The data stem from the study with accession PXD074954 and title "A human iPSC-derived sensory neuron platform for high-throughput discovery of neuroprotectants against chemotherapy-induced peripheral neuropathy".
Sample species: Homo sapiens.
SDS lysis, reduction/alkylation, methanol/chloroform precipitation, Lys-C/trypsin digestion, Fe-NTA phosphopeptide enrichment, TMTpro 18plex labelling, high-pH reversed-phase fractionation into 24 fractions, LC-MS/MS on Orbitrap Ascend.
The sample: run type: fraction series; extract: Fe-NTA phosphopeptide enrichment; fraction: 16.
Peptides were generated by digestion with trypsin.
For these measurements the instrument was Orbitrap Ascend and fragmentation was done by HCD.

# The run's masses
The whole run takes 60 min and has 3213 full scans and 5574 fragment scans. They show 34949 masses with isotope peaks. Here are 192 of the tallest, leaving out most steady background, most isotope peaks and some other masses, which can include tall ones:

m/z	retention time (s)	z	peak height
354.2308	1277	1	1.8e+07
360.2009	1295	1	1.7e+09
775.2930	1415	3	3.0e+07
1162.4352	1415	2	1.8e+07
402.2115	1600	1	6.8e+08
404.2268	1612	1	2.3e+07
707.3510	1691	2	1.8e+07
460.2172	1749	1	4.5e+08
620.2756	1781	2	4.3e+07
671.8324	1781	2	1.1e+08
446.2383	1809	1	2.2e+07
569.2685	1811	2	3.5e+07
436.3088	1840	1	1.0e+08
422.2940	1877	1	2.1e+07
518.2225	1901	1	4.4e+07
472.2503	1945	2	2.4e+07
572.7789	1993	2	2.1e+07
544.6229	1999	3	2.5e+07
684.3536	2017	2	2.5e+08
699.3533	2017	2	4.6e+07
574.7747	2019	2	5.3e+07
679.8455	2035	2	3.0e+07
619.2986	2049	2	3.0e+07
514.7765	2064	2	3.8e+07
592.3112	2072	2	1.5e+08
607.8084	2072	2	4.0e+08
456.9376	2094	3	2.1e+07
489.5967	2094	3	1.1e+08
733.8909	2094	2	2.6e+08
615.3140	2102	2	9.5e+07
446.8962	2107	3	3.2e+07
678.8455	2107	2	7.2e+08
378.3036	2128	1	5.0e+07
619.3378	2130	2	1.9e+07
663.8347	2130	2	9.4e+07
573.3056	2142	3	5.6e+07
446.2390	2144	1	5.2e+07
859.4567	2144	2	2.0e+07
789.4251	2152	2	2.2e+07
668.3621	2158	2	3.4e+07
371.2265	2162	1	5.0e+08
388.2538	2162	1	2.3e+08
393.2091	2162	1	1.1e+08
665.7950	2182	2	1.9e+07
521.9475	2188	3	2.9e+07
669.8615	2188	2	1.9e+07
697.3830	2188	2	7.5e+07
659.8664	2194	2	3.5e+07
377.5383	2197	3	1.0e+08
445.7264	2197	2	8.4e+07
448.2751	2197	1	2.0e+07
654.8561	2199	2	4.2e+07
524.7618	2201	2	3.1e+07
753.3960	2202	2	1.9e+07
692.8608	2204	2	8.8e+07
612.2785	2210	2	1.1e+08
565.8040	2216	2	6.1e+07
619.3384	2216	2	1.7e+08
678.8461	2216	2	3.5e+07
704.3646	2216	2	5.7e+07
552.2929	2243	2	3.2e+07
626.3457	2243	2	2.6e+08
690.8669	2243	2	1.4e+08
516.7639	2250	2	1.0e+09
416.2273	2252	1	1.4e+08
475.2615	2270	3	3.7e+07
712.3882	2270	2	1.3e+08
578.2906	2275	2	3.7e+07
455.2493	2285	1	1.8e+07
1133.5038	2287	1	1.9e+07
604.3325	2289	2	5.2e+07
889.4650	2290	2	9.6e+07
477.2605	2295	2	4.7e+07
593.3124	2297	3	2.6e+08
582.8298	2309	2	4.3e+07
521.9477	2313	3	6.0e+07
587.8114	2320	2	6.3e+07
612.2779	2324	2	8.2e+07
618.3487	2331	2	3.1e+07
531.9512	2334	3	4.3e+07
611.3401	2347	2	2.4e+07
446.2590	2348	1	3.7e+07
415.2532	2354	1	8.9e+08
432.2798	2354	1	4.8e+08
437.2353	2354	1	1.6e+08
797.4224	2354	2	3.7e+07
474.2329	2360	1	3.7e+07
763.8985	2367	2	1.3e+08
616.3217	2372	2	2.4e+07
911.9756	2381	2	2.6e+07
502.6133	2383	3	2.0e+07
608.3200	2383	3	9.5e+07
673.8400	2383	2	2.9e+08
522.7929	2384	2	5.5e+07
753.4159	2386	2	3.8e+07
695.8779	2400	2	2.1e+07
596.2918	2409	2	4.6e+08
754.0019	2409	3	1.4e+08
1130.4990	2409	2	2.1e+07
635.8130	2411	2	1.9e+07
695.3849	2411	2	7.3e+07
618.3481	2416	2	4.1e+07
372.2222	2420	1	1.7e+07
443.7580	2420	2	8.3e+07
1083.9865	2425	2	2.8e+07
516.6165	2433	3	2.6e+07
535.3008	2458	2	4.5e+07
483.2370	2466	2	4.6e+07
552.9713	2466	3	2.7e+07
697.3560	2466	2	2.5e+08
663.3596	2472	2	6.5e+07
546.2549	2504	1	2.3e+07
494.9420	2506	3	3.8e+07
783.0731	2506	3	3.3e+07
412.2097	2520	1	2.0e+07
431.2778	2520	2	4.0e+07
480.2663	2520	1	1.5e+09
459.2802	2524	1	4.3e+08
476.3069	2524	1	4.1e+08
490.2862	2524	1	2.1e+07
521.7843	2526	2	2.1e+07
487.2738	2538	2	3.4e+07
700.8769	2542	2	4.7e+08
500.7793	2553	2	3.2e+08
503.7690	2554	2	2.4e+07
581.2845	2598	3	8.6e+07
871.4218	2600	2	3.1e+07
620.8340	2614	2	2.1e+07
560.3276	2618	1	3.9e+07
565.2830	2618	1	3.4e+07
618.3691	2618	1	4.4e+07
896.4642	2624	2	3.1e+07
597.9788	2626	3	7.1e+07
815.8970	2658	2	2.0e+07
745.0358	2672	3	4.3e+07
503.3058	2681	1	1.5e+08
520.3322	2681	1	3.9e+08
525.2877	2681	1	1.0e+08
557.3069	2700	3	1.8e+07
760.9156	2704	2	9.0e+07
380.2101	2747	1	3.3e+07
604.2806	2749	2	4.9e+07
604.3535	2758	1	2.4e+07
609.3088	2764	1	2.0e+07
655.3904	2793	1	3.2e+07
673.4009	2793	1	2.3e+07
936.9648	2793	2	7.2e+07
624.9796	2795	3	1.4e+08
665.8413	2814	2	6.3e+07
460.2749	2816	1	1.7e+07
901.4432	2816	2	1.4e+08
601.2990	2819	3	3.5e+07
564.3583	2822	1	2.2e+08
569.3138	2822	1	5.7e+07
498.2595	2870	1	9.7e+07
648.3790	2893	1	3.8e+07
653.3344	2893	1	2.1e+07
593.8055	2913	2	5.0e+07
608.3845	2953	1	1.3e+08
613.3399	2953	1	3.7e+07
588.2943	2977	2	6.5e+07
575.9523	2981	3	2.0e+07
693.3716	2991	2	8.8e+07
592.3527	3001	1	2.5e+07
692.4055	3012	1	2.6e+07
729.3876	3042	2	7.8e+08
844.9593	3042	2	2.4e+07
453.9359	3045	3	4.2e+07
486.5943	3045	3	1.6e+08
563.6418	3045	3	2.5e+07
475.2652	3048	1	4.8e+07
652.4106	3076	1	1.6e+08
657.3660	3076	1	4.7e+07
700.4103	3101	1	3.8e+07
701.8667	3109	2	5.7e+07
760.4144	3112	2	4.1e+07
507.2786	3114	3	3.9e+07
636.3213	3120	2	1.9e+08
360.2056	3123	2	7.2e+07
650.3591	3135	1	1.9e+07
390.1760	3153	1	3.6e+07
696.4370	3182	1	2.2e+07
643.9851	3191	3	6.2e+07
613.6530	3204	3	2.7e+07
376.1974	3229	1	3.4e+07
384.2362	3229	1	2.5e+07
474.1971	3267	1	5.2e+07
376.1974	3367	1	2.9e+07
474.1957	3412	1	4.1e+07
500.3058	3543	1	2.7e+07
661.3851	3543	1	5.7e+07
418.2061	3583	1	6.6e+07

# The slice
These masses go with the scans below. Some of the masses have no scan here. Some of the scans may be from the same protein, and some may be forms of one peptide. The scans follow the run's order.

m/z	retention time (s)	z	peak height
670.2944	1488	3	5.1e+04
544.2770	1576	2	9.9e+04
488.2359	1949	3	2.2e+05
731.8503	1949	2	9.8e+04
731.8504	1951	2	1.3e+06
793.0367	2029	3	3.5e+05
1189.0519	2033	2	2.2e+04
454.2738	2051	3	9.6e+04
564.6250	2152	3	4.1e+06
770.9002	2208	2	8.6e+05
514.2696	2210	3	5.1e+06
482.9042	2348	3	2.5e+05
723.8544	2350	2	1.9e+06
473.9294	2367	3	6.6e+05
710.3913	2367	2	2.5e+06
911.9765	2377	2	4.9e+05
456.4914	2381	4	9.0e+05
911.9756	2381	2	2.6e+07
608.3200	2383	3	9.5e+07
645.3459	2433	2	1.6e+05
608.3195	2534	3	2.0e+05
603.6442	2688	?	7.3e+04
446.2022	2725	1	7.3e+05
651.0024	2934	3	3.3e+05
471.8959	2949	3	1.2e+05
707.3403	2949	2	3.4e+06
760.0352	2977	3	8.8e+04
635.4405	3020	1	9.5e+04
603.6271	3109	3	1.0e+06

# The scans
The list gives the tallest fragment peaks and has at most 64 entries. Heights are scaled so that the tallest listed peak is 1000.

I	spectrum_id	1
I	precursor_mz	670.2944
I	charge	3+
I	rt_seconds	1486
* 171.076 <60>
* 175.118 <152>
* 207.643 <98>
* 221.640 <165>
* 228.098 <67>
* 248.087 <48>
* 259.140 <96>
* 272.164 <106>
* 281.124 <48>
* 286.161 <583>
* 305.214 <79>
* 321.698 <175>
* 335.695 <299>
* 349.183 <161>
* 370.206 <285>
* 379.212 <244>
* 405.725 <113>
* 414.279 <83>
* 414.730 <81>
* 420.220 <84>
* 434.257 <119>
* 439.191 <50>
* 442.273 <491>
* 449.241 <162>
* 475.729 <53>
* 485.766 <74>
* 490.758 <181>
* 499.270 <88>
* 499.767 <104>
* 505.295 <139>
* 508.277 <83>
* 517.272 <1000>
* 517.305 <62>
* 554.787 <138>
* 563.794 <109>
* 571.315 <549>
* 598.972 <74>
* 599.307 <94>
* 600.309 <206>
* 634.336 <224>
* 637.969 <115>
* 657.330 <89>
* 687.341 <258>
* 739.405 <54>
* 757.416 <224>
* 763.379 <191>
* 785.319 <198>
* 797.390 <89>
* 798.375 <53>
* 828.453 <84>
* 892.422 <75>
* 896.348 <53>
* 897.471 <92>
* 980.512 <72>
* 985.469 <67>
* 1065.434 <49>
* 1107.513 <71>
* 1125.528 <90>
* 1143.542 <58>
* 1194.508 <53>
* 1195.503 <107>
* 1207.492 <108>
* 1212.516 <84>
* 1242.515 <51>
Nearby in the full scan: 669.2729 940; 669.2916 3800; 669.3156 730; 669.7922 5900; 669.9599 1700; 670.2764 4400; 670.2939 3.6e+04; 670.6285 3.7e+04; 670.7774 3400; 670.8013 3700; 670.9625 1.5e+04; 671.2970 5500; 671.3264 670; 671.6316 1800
Best match: [+304.2071]-HEVSAS[+79.9663]TQST[+79.9663]PASSR - fairly high
Protein: Spectrin beta chain, non-erythrocytic 1 (SPTBN1, Q01082)
Matched peaks:
517.272  y5
286.161  b2^2
571.315  b2
442.273  b1
335.695  b3^2
370.206  b4-H2O^2
687.341  y7-H3PO4
379.212  b4^2
757.416  b4
600.309  y6-H3PO4
785.319  y7
221.640  b1^2
449.241  b6-H3PO4^2
349.183  y3
175.118  y1
405.725  b5-H2O^2
563.794  b8-H3PO4^2
499.767  b7-H3PO4^2
259.140  y5^2
897.471  b6-H3PO4
828.453  b5
420.220  y4
414.279  a1
414.730  b5^2
305.214  cleaved tag
739.405  b4-H2O
896.348  y8-NH3

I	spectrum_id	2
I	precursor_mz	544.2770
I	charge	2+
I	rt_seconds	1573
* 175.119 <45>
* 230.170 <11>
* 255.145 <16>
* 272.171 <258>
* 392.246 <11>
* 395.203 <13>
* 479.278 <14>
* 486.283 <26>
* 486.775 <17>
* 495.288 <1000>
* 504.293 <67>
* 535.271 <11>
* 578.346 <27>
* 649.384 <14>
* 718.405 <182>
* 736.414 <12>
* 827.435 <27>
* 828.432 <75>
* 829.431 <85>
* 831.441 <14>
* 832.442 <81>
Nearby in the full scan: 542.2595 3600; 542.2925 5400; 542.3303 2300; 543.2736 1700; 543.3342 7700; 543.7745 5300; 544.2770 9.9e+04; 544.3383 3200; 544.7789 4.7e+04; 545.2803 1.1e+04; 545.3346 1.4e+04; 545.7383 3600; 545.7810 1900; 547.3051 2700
Best match: [+304.2071]-SSVAS[+79.9663]PR - high
Protein: Microtubule-associated protein 2 (MAP2, P11137)
Matched peaks:
495.288  prec-H3PO4^2
272.171  y2
718.405  b5-H3PO4
175.119  y1
578.346  b3
255.145  y2-NH3
479.278  b2
649.384  b4
392.246  b1
535.271  prec-H2O^2

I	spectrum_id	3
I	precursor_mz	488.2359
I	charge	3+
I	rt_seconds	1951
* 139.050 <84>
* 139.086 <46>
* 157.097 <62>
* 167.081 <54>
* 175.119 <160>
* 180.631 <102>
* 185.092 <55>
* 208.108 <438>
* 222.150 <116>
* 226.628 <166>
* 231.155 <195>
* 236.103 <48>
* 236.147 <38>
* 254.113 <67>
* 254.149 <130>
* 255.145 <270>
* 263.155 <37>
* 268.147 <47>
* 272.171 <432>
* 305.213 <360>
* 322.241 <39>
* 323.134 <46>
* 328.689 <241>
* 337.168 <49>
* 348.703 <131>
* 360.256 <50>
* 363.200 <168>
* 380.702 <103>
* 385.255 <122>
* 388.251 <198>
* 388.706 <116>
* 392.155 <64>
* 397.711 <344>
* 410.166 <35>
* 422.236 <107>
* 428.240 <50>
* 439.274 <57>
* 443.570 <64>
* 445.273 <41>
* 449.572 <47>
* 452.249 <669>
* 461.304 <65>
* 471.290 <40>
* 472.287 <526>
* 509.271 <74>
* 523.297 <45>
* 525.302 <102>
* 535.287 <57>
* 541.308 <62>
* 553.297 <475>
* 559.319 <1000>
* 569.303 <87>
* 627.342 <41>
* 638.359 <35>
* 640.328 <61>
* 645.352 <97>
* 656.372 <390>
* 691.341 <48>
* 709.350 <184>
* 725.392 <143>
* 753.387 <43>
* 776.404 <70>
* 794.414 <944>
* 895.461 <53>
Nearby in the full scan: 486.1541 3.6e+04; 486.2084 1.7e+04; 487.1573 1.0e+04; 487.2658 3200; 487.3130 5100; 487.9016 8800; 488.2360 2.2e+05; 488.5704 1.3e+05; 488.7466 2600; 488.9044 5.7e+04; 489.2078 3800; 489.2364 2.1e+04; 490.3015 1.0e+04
Best match: [+304.2071]-M[+15.9949]TSS[+79.9663]PSSIPR - high
Protein: Fibrinogen silencer-binding protein (FSBP, O95073)
Matched peaks:
559.319  y5
452.249  b1
472.287  y4
553.297  b2
272.171  y2
656.372  y6
305.213  cleaved tag
255.145  y2-NH3
328.689  y6^2
709.350  b4-H3PO4
363.200  y7-H3PO4^2
175.119  y1
725.392  y7-H3PO4
385.255  y3
525.302  a2
157.097  internal-PS-CO
541.308  y5-H2O
640.328  b3
535.287  b2-H2O
185.092  internal-PS
167.081  internal-PS-H2O
638.359  y6-H2O

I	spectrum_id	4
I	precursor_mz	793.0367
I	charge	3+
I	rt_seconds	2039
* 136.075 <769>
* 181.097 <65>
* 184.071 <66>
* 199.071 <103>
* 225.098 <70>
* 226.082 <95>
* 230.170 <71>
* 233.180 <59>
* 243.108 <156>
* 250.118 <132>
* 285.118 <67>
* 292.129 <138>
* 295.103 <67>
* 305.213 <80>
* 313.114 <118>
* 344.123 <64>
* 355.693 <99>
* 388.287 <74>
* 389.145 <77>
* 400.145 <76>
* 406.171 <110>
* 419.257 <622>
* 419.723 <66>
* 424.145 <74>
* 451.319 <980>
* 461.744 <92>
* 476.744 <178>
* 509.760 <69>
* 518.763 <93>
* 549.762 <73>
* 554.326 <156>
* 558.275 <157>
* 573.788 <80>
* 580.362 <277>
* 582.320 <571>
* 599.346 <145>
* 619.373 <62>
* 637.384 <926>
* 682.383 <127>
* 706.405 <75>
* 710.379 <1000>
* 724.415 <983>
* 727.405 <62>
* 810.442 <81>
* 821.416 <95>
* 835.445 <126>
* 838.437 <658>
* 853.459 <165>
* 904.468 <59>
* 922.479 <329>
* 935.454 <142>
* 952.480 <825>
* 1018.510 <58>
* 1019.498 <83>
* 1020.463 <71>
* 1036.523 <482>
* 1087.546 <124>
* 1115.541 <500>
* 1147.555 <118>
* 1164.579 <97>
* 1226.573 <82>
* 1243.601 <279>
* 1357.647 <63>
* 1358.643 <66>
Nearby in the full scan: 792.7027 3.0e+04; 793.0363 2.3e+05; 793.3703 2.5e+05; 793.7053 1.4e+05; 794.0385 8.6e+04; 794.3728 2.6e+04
Best match: [+304.2071]-NYQQNYQNS[+79.9663]ESGEK[+304.2071] - high
Protein: Y-box-binding protein 1 (YBX1, P67809)
Matched peaks:
710.379  b3
724.415  y4
451.319  y1
637.384  y3
952.480  b5
136.075  imm(Y)
838.437  b4
419.257  b1
582.320  b2
1115.541  b6
1036.523  y7-H3PO4
922.479  y6-H3PO4
1243.601  b7
580.362  y2
853.459  y5
554.326  a2
243.108  internal-QN
935.454  b5-NH3
292.129  internal-YQ
682.383  a3
835.445  y5-H2O
1087.546  a6
406.171  internal-QNY
1164.579  y8-H3PO4
821.416  b4-NH3
518.763  y7-H3PO4^2
461.744  y6-H3PO4^2
1226.573  b7-NH3
810.442  a4
305.213  cleaved tag
706.405  y4-H2O
1020.463  y6
1358.643  b8 iso1
1357.647  b8
619.373  y3-H2O

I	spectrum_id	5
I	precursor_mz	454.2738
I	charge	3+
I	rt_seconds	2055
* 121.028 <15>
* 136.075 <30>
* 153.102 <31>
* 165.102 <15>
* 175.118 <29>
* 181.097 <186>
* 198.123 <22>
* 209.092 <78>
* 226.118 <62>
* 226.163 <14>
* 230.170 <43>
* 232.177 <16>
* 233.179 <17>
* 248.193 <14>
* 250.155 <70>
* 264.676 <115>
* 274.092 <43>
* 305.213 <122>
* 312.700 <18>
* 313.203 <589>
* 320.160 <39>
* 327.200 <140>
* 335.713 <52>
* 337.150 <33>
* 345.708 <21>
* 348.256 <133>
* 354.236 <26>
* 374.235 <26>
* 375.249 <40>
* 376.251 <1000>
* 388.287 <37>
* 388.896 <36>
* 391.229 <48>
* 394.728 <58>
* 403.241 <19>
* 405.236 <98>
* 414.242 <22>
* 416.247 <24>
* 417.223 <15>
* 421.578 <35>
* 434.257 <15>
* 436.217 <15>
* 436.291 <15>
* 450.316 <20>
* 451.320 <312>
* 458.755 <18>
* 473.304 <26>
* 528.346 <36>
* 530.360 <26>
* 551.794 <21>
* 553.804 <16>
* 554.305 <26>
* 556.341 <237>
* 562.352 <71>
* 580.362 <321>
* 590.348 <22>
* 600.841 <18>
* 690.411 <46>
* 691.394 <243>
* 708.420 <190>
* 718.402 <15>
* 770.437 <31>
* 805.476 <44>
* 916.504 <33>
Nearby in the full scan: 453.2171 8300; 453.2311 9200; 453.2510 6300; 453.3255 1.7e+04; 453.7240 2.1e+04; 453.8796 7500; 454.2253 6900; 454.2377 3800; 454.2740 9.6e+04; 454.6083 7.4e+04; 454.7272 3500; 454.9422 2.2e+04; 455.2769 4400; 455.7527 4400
Best match: [+304.2071]-APT[-18.0106]PQEK[+304.2071] - fairly high
Protein: General transcription factor IIF subunit 1 (GTF2F1, P35269)
Matched peaks:
376.251  b1
580.362  y2
451.320  y1
691.394  y3-NH3
556.341  b3
708.420  y3
181.097  internal-PT[-18.0106]
348.256  a1
305.213  cleaved tag
562.352  y2-H2O
226.118  internal-PQ
394.728  y4-NH3^2
690.411  y3-H2O
805.476  y4
528.346  a3
153.102  internal-PT[-18.0106]-CO
473.304  b2
198.123  internal-PQ-CO
345.708  y3-H2O^2
403.241  y4^2
226.163  y1^2

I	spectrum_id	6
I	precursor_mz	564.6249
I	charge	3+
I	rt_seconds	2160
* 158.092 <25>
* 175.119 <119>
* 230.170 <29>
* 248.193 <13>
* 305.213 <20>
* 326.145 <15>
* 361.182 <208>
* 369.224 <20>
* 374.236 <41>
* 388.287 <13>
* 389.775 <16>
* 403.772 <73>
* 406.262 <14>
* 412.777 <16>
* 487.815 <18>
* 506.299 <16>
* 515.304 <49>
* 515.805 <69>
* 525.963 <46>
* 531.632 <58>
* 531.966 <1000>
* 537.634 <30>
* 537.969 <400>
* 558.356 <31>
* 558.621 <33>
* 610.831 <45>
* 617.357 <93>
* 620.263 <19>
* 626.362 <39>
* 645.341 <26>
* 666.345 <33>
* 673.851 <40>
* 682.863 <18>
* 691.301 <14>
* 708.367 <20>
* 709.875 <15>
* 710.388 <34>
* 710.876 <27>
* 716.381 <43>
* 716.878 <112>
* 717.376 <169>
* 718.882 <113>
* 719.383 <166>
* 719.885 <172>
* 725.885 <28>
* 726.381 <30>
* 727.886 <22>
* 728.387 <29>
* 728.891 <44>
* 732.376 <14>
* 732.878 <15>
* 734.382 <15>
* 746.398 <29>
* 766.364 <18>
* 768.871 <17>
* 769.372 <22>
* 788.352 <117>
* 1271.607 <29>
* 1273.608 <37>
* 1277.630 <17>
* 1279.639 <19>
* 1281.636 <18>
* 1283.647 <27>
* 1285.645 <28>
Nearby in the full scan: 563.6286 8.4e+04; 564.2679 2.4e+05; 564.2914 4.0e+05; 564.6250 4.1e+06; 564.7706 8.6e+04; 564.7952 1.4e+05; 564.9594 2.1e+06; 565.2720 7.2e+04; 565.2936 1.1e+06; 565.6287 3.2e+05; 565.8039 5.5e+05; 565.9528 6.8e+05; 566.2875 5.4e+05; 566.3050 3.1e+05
Best match: [+304.2071]-S[+79.9663]K[+304.2071]PAGSDGER - high
Protein: Heterogeneous nuclear ribonucleoprotein U-like protein 2 (HNRNPUL2, Q1KMD3)
Matched peaks:
531.966  prec-H3PO4^3
361.182  y3
175.119  y1
788.352  y8
617.357  b7-H3PO4^2
403.772  b2-H3PO4^2
610.831  y9^2
710.388  b9-H3PO4^2
666.345  b7^2
558.621  prec-H2O^3
158.092  y1-NH3
305.213  cleaved tag
620.263  y6
487.815  b4-H3PO4^2
691.301  y7

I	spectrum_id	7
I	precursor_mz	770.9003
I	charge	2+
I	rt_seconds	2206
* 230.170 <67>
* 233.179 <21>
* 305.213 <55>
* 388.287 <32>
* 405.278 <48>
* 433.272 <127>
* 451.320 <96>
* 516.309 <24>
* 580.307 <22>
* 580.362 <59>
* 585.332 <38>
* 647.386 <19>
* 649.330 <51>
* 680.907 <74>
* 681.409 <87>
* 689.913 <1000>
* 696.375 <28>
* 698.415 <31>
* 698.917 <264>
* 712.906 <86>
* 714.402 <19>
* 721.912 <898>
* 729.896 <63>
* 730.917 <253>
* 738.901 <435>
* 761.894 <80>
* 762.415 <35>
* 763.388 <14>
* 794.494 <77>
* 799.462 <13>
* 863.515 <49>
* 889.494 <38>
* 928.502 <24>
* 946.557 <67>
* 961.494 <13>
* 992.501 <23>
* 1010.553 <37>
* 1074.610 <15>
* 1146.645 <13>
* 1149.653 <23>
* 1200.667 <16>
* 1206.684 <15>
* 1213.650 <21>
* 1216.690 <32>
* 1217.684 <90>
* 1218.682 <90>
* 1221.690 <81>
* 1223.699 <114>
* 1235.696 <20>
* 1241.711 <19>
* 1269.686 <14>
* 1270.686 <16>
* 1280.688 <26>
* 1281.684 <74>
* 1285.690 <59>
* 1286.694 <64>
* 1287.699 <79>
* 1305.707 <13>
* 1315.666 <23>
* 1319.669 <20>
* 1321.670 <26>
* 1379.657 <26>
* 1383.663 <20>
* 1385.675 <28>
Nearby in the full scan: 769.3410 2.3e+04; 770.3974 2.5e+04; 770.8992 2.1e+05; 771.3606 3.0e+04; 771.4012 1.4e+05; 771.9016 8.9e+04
Best match: [+304.2071]-QM[+15.9949]S[+79.9663]LTEK[+304.2071] - high
Protein: Disabled homolog 2-interacting protein (DAB2IP, Q5VWQ8)
Matched peaks:
721.912  prec-H3PO4^2
738.901  prec-CH4SO^2
433.272  b1
451.320  y1
681.409  y3
761.894  prec-H2O^2
794.494  y4
580.362  y2
305.213  cleaved tag
649.330  b3-H3PO4
863.515  y5-H3PO4
405.278  a1
1010.553  y6-H3PO4
762.415  b4-H3PO4
516.309  b2-CH4SO
992.501  b6-H3PO4
580.307  b2
961.494  y5

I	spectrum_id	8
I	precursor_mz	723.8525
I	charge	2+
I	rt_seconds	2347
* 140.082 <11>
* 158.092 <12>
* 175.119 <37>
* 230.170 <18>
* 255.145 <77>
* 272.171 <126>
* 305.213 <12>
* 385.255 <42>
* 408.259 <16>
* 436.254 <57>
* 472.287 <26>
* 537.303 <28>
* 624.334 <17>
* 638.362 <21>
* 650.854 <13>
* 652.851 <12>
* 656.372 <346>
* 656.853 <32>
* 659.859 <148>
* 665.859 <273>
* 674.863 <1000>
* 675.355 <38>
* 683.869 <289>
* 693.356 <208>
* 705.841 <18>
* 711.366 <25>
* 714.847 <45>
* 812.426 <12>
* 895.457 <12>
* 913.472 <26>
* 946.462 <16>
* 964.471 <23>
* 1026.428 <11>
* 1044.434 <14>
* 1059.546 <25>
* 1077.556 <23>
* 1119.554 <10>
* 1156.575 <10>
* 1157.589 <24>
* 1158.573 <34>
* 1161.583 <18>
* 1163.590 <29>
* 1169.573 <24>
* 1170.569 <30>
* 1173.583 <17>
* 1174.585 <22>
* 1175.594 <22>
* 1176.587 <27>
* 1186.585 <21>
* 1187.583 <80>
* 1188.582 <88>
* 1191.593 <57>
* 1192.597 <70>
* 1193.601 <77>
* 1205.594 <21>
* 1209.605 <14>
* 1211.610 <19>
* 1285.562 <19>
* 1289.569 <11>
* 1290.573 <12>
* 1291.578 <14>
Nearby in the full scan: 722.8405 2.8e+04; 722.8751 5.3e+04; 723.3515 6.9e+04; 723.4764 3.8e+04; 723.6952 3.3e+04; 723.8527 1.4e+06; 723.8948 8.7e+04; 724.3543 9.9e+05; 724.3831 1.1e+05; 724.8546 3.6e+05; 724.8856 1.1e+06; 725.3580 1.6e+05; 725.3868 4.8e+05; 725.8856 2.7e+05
Compared with scan 3, this peptide measures about 16.00 Da lighter. Shared peaks include scan 3's y1, y2, y3, y4 and y6. Moved by the same mass: that scan's b1 to 436.254, b2 to 537.303, b3 to 624.334.
Best match: [+304.2071]-MTSS[+79.9663]PSSIPR - fairly high
Protein: Fibrinogen silencer-binding protein (FSBP, O95073)
Matched peaks:
674.863  prec-H3PO4^2
656.372  y6
693.356  b4-H3PO4
272.171  y2
255.145  y2-NH3
436.254  b1
714.847  prec-H2O^2
385.255  y3
175.119  y1
537.303  b2
913.472  y9-H3PO4
472.287  y4
964.471  b7-H3PO4
1077.556  b8-H3PO4
638.362  y6-H2O
624.334  b3
408.259  a1
1044.434  b7-H2O
812.426  y8-H3PO4
158.092  y1-NH3
305.213  cleaved tag

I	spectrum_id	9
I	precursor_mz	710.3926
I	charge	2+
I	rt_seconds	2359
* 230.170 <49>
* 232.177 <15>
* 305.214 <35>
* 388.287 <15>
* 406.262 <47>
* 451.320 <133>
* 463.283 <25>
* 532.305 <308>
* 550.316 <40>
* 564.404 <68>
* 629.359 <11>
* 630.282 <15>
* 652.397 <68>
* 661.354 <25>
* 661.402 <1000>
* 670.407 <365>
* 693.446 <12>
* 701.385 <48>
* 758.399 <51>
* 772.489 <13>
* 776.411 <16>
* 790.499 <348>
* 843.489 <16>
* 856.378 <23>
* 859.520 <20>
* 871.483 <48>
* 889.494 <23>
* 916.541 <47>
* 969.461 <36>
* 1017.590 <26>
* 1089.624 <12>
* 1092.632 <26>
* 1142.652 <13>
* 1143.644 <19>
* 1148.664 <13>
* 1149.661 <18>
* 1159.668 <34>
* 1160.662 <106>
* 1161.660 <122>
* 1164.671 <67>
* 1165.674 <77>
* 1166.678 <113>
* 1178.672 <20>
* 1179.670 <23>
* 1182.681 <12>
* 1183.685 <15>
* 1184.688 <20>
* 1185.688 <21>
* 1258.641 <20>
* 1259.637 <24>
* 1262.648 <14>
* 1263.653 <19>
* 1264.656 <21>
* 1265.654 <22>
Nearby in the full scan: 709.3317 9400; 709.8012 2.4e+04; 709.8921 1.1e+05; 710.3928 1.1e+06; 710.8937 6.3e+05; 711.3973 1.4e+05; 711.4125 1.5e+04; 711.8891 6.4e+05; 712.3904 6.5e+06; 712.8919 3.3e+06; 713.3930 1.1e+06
Best match: [+304.2071]-TGS[+79.9663]PEIK[+304.2071] - high
Protein: Histone-lysine N-methyltransferase NSD3 (NSD3, Q9BZ95)
Matched peaks:
661.402  prec-H3PO4^2
790.499  y4
532.305  b3-H3PO4
451.320  y1
564.404  y2
758.399  b5-H3PO4
701.385  prec-H2O^2
871.483  b6-H3PO4
406.262  b1
916.541  y6-H3PO4
969.461  b6
305.214  cleaved tag
463.283  b2
856.378  b5
859.520  y5-H3PO4
630.282  b3
772.489  y4-H2O
693.446  y3
629.359  b4-H3PO4

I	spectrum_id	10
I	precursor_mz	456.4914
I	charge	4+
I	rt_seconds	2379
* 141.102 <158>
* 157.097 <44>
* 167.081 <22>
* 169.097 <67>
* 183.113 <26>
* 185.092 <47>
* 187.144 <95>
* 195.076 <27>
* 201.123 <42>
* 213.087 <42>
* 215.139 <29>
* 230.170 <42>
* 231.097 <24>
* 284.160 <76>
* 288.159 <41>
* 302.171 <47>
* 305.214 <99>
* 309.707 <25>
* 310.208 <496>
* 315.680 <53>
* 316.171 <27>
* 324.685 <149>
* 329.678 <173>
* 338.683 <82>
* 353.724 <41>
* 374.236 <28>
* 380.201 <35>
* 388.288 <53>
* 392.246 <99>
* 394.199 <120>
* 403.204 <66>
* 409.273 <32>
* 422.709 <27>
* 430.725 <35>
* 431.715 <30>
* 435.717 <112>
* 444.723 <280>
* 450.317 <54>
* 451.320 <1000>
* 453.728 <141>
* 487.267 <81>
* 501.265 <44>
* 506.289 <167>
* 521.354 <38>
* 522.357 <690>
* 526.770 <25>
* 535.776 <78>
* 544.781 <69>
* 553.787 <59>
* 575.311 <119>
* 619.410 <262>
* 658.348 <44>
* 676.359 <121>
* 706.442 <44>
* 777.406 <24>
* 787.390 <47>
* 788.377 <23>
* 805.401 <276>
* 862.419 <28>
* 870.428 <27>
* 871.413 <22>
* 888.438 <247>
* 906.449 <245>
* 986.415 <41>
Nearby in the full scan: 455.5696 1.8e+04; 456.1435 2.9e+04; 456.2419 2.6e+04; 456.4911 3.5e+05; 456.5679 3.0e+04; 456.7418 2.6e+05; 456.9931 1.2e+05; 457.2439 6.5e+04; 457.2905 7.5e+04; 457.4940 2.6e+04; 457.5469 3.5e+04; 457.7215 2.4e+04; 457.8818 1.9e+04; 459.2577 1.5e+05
Best match: [+304.2071]-SNS[+79.9663]TETLSPAK[+304.2071] - fairly high
Protein: Disintegrin and metalloproteinase domain-containing protein 22 (ADAM22, Q9P0K1)
Matched peaks:
451.320  y1
522.357  y2
310.208  y3^2
805.401  b5-H3PO4
619.410  y3
906.449  b6-H3PO4
506.289  b2
141.102  internal-PA-CO
676.359  b4-H3PO4
575.311  b3-H3PO4
305.214  cleaved tag
392.246  b1
187.144  internal-TL-CO
284.160  internal-TLS-H2O
169.097  internal-PA
185.092  internal-SP
302.171  internal-TLS
706.442  y4
157.097  internal-SP-CO
213.087  internal-TE-H2O
201.123  internal-LS
353.724  y4^2
986.415  b6-H2O
215.139  internal-TL
183.113  internal-LS-H2O
231.097  internal-TE
167.081  internal-SP-H2O

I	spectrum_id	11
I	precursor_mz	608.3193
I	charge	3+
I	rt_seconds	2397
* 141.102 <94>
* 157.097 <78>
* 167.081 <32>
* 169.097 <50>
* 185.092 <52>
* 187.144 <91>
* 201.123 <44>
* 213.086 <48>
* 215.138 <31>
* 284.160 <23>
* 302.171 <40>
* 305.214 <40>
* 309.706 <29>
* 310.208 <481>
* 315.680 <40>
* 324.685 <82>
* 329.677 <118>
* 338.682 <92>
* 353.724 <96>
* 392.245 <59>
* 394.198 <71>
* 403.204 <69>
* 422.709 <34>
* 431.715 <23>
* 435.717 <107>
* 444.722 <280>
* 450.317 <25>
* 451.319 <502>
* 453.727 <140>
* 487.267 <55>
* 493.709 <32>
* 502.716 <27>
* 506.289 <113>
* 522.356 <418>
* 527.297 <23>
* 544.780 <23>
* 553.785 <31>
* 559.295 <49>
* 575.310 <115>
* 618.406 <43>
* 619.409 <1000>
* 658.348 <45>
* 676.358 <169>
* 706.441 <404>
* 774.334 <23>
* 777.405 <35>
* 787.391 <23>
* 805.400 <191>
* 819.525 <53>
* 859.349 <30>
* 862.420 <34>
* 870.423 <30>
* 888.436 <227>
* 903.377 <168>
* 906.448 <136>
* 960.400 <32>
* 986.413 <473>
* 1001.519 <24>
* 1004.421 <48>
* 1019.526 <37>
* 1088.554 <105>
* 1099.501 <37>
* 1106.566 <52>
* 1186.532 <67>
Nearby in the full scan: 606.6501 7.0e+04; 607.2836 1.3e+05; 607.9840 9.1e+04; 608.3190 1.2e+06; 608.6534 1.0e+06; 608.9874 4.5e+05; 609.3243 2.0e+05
The same neutral mass as scan 10, at another charge and at about the same time. Shared peaks include scan 10's b1, b2, y1, y2, y3, y3^2, y4 and y4^2.
Best match: [+304.2071]-SNS[+79.9663]TETLSPAK[+304.2071] - fairly high; else [+304.2071]-SNST[+79.9663]ETLSPAK[+304.2071] - very low
Too few site-determining ions to place the modification firmly.
Protein: Disintegrin and metalloproteinase domain-containing protein 22 (ADAM22, Q9P0K1)
Matched peaks (top candidate):
619.409  y3
451.319  y1
310.208  y3^2
986.413  b6-H2O
522.356  y2
706.441  y4
805.400  b5-H3PO4
676.358  b4-H3PO4
903.377  b5
906.448  b6-H3PO4
575.310  b3-H3PO4
506.289  b2
353.724  y4^2
141.102  internal-PA-CO
187.144  internal-TL-CO
157.097  internal-SP-CO
1186.532  b8-H2O
392.245  b1
819.525  y5
185.092  internal-SP
1106.566  b8-H3PO4
169.097  internal-PA
1004.421  b6
201.123  internal-LS
305.214  cleaved tag
302.171  internal-TLS
1099.501  b7-H2O
1019.526  b7-H3PO4
167.081  internal-SP-H2O
215.138  internal-TL
774.334  b4
284.160  internal-TLS-H2O

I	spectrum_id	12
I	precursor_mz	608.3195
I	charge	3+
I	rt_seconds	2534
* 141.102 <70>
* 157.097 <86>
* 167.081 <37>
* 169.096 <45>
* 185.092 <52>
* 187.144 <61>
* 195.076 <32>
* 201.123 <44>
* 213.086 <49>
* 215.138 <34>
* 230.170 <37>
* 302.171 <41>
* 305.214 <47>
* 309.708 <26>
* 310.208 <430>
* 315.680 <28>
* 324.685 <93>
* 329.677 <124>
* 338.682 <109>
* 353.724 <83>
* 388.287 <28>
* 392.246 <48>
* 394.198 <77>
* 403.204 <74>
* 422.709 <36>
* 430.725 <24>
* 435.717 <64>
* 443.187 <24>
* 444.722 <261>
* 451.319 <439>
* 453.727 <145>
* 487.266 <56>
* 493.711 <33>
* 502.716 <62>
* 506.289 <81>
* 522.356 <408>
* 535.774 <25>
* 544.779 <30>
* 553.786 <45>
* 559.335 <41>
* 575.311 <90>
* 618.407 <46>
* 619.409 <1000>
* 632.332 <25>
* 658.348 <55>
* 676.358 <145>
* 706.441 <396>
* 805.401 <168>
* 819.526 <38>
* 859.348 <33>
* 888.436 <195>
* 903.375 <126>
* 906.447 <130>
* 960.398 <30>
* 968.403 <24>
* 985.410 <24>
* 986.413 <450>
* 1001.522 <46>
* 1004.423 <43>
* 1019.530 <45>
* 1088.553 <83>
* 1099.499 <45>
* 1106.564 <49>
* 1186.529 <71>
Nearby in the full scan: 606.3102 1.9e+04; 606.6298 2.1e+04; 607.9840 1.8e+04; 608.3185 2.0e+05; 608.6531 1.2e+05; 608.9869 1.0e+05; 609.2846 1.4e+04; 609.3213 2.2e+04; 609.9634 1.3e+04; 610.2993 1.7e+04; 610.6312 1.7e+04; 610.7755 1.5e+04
The same neutral mass as scan 10, in a different charge state, but 3 min later. Recurring here: scan 10's b1, b2, y1, y2, y3, y3^2, y4 and y4^2.
Best match: [+304.2071]-SNS[+79.9663]TETLSPAK[+304.2071] - fairly high; else [+304.2071]-SNST[+79.9663]ETLSPAK[+304.2071] - very low
Too few site-determining ions to place the modification firmly.
Protein: Disintegrin and metalloproteinase domain-containing protein 22 (ADAM22, Q9P0K1)
Matched peaks (top candidate):
619.409  y3
986.413  b6-H2O
451.319  y1
310.208  y3^2
522.356  y2
706.441  y4
805.401  b5-H3PO4
676.358  b4-H3PO4
906.447  b6-H3PO4
903.375  b5
575.311  b3-H3PO4
157.097  internal-SP-CO
353.724  y4^2
506.289  b2
1186.529  b8-H2O
141.102  internal-PA-CO
187.144  internal-TL-CO
185.092  internal-SP
1106.564  b8-H3PO4
392.246  b1
305.214  cleaved tag
1019.530  b7-H3PO4
169.096  internal-PA
1099.499  b7-H2O
201.123  internal-LS
1004.423  b6
302.171  internal-TLS
819.526  y5
167.081  internal-SP-H2O
215.138  internal-TL

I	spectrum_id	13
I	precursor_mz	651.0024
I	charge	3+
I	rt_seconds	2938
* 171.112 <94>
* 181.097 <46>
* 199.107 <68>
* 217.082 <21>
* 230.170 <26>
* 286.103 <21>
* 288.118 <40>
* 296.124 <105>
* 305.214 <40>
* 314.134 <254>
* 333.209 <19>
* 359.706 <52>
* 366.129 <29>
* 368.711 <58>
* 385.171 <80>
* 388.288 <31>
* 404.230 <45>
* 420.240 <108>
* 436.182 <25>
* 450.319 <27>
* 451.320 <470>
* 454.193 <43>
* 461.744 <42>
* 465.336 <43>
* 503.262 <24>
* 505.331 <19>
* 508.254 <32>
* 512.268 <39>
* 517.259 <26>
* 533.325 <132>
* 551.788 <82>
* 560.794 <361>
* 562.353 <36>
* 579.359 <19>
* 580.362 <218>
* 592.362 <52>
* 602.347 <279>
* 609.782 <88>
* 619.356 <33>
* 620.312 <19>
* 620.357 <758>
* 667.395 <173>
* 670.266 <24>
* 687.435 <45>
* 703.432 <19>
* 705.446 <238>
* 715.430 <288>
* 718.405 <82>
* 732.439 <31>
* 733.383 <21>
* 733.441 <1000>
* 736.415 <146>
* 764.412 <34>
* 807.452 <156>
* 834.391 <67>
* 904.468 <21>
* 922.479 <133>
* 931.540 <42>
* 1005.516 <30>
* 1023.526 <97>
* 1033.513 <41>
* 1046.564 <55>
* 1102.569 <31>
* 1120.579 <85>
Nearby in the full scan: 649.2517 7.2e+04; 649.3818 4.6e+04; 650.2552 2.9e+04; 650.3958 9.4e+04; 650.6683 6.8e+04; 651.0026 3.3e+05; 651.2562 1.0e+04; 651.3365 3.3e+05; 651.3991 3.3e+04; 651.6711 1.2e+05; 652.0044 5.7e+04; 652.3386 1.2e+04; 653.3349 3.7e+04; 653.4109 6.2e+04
Best match: [+304.2071]-DLSIPTDAS[+79.9663]SEK[+304.2071] - fairly high
Protein: Microtubule-associated protein 2 (MAP2, P11137)
Matched peaks:
733.441  b4
620.357  b3
451.320  y1
560.794  y8-H3PO4^2
715.430  b4-H2O
602.347  b3-H2O
314.134  internal-PTD
705.446  a4
580.362  y2
667.395  y3
807.452  y5-H3PO4
736.415  y4-H3PO4
922.479  y6-H3PO4
533.325  b2
420.240  b1
296.124  internal-PTD-H2O
1023.526  y7-H3PO4
171.112  internal-PT-CO
609.782  y8^2
1120.579  y8-H3PO4
385.171  internal-PTDA
199.107  internal-PT
834.391  y4
368.711  y4-H3PO4^2
1046.564  b7
592.362  a3
181.097  internal-PT-H2O
404.230  y5-H3PO4^2
931.540  b6
461.744  y6-H3PO4^2
288.118  internal-TDA
305.214  cleaved tag
512.268  y7-H3PO4^2
562.353  y2-H2O
217.082  internal-TD
505.331  a2

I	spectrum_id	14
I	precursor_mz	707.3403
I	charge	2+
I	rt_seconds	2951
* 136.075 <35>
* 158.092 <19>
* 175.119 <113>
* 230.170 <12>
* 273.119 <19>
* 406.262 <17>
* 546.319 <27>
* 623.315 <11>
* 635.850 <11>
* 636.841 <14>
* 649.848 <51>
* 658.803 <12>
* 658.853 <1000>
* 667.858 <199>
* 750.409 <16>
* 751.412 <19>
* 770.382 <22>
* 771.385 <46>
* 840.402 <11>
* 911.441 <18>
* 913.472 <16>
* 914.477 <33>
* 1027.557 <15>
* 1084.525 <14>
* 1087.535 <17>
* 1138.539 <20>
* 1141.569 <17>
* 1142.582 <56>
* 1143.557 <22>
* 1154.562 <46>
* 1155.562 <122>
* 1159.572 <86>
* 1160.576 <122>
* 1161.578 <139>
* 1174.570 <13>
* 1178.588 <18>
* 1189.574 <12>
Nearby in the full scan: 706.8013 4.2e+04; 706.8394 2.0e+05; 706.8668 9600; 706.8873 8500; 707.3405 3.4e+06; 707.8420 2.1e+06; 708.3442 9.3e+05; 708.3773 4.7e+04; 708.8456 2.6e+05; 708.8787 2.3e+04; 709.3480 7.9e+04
Best match: [+304.2071]-TAS[+79.9663]FGYLDR - fairly high
Protein: DENN domain-containing protein 2B (DENND2B, P78524)
Matched peaks:
175.119  y1
136.075  imm(Y)
546.319  b3-H3PO4
770.382  y6
273.119  y2-NH3
158.092  y1-NH3
1141.569  b8-H3PO4
406.262  b1
913.472  b6-H3PO4
750.409  b5-H3PO4
623.315  y5

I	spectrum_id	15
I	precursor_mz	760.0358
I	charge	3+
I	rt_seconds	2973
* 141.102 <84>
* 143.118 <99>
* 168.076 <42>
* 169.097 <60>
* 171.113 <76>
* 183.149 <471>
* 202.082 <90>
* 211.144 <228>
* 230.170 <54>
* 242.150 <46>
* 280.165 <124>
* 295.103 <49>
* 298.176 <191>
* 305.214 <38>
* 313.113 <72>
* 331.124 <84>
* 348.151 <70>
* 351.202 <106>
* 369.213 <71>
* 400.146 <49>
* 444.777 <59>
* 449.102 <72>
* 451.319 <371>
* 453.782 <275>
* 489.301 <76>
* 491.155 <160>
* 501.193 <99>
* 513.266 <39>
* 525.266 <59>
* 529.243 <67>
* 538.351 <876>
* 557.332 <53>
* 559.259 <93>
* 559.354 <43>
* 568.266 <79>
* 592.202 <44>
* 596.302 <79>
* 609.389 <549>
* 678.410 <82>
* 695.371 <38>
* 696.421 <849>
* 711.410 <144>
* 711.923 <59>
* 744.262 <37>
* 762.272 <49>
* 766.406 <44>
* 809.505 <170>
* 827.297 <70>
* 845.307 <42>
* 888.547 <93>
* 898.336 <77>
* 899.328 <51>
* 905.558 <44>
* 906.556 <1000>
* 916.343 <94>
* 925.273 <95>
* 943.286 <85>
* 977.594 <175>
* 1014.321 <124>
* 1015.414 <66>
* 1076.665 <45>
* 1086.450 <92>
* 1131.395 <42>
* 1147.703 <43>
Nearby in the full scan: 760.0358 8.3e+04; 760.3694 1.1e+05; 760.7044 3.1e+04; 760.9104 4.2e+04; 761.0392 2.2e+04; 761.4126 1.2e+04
Best match: [+42.0106]-SSNC[+57.0215]TS[+79.9663]TTAVAVAPLSASK[+304.2071] - medium; else [+42.0106]-SSNC[+57.0215]TST[+79.9663]TAVAVAPLSASK[+304.2071] - very low
Too few site-determining ions to place the modification firmly.
Protein: Phosphatidylinositol 5-phosphate 4-kinase type-2 beta (PIP4K2B, P78356)
Matched peaks (top candidate):
906.556  y6
538.351  y2
696.421  y4
609.389  y3
183.149  internal-PL-CO
451.319  y1
453.782  y6^2
211.144  internal-PL
298.176  internal-PLS
977.594  y7
809.505  y5
491.155  b4
280.165  internal-PLS-H2O
1014.321  b9-H2O
143.118  internal-AV-CO
888.547  y6-H2O
202.082  internal-SN
943.286  b8-H2O
141.102  internal-AP-CO
331.124  b3
678.410  y4-H2O
171.113  internal-AV
489.301  y7^2
313.113  b3-H2O
369.213  internal-APLS
169.097  internal-AP
444.777  y6-H2O^2
762.272  b7-H3PO4
242.150  internal-AVA
1076.665  y8
592.202  b5
1147.703  y9
1131.395  b10
305.214  cleaved tag

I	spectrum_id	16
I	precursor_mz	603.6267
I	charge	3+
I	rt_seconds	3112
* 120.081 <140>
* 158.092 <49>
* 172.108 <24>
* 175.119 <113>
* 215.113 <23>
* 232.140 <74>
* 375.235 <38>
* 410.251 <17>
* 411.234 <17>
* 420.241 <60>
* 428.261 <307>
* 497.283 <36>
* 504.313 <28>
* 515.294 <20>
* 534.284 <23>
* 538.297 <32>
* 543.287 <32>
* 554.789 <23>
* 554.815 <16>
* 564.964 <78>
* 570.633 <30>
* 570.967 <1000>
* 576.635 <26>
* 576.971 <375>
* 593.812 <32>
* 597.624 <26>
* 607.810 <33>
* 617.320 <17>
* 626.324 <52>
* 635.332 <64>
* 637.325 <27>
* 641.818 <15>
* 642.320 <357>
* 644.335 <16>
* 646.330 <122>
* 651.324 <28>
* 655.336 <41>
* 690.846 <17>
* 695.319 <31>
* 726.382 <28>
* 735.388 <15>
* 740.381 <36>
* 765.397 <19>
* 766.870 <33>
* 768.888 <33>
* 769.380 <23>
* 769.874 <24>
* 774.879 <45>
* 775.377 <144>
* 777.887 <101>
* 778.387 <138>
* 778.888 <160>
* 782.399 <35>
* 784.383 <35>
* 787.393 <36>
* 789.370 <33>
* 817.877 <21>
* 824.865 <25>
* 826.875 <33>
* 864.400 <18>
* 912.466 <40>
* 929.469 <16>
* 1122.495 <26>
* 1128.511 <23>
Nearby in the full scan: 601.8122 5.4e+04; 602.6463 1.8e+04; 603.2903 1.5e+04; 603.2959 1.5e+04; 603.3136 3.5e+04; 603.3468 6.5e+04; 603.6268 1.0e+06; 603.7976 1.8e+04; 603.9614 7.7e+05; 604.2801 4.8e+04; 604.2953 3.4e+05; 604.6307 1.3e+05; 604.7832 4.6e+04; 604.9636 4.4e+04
Best match: [+304.2071]-DNTFFRES[+79.9663]PVGR - high
Protein: Periphilin-1 (PPHLN1, Q8NEY8)
Matched peaks:
570.967  prec-H3PO4^3
642.320  b8-H3PO4^2
428.261  y4
120.081  imm(F)
646.330  y11-H3PO4^2
175.119  y1
232.140  y2
635.332  b3
420.241  b1
626.324  y6-H3PO4
158.092  y1-NH3
740.381  b10-H3PO4^2
497.283  y5-H3PO4
782.399  b4
607.810  b7^2
768.888  b11-H3PO4^2
789.370  b10^2
543.287  b6^2
695.319  y11^2
597.624  prec-H2O^3
215.113  y2-NH3
534.284  b2
817.877  b11^2
617.320  b3-H2O
690.846  b9-H3PO4^2
411.234  y4-NH3
410.251  y4-H2O
929.469  b5

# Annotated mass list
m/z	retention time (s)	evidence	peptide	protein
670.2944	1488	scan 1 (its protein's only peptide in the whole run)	[+304.2071]-HEVSAS[+79.9663]TQST[+79.9663]PASSR	SPTBN1 (rests on one peptide)
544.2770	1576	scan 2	[+304.2071]-SSVAS[+79.9663]PR	MAP2
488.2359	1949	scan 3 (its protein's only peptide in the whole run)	[+304.2071]-M[+15.9949]TSS[+79.9663]PSSIPR	FSBP (rests on one peptide)
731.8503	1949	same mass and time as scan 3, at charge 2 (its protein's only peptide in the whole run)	[+304.2071]-M[+15.9949]TSS[+79.9663]PSSIPR	FSBP (rests on one peptide)
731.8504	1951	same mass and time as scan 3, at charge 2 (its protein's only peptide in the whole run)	[+304.2071]-M[+15.9949]TSS[+79.9663]PSSIPR	FSBP (rests on one peptide)
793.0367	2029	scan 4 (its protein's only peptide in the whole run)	[+304.2071]-NYQQNYQNS[+79.9663]ESGEK[+304.2071]	YBX1 (rests on one peptide)
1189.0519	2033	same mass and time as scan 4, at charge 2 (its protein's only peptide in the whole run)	[+304.2071]-NYQQNYQNS[+79.9663]ESGEK[+304.2071]	YBX1 (rests on one peptide)
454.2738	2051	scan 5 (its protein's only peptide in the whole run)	[+304.2071]-APT[-18.0106]PQEK[+304.2071]	GTF2F1 (rests on one peptide)
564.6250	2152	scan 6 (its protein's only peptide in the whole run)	[+304.2071]-S[+79.9663]K[+304.2071]PAGSDGER	HNRNPUL2 (rests on one peptide)
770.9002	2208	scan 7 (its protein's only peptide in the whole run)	[+304.2071]-QM[+15.9949]S[+79.9663]LTEK[+304.2071]	DAB2IP (rests on one peptide)
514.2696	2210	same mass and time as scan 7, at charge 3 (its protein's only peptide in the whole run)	[+304.2071]-QM[+15.9949]S[+79.9663]LTEK[+304.2071]	DAB2IP (rests on one peptide)
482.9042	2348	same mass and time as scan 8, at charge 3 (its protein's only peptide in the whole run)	[+304.2071]-MTSS[+79.9663]PSSIPR	FSBP (rests on one peptide)
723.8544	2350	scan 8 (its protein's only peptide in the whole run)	[+304.2071]-MTSS[+79.9663]PSSIPR	FSBP (rests on one peptide)
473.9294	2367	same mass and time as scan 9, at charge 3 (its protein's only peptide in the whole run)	[+304.2071]-TGS[+79.9663]PEIK[+304.2071]	NSD3 (rests on one peptide)
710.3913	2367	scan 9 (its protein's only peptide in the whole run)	[+304.2071]-TGS[+79.9663]PEIK[+304.2071]	NSD3 (rests on one peptide)
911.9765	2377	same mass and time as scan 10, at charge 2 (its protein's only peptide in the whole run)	[+304.2071]-SNS[+79.9663]TETLSPAK[+304.2071]	ADAM22 (rests on one peptide)
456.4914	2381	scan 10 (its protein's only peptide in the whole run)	[+304.2071]-SNS[+79.9663]TETLSPAK[+304.2071]	ADAM22 (rests on one peptide)
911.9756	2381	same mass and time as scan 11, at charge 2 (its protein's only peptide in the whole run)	[+304.2071]-SNS[+79.9663]TETLSPAK[+304.2071] (site uncertain)	ADAM22 (rests on one peptide)
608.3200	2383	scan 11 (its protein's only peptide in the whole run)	[+304.2071]-SNS[+79.9663]TETLSPAK[+304.2071] (site uncertain)	ADAM22 (rests on one peptide)
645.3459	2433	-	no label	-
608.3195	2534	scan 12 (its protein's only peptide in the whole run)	[+304.2071]-SNS[+79.9663]TETLSPAK[+304.2071] (site uncertain)	ADAM22 (rests on one peptide)
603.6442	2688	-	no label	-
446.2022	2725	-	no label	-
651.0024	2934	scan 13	[+304.2071]-DLSIPTDAS[+79.9663]SEK[+304.2071]	MAP2
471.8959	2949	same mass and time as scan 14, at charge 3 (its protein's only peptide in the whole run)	[+304.2071]-TAS[+79.9663]FGYLDR	DENND2B (rests on one peptide)
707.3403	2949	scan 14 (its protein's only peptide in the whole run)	[+304.2071]-TAS[+79.9663]FGYLDR	DENND2B (rests on one peptide)
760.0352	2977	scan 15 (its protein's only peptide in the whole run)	[+42.0106]-SSNC[+57.0215]TS[+79.9663]TTAVAVAPLSASK[+304.2071] (site uncertain)	PIP4K2B (rests on one peptide)
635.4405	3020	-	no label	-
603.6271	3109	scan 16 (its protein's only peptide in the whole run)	[+304.2071]-DNTFFRES[+79.9663]PVGR	PPHLN1 (rests on one peptide)

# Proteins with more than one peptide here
- Scans 2 and 13: 2 peptides of Microtubule-associated protein 2 (MAP2, P11137). These scans cover residues 1003-1014 and 1786-1792 of its 1827 residues.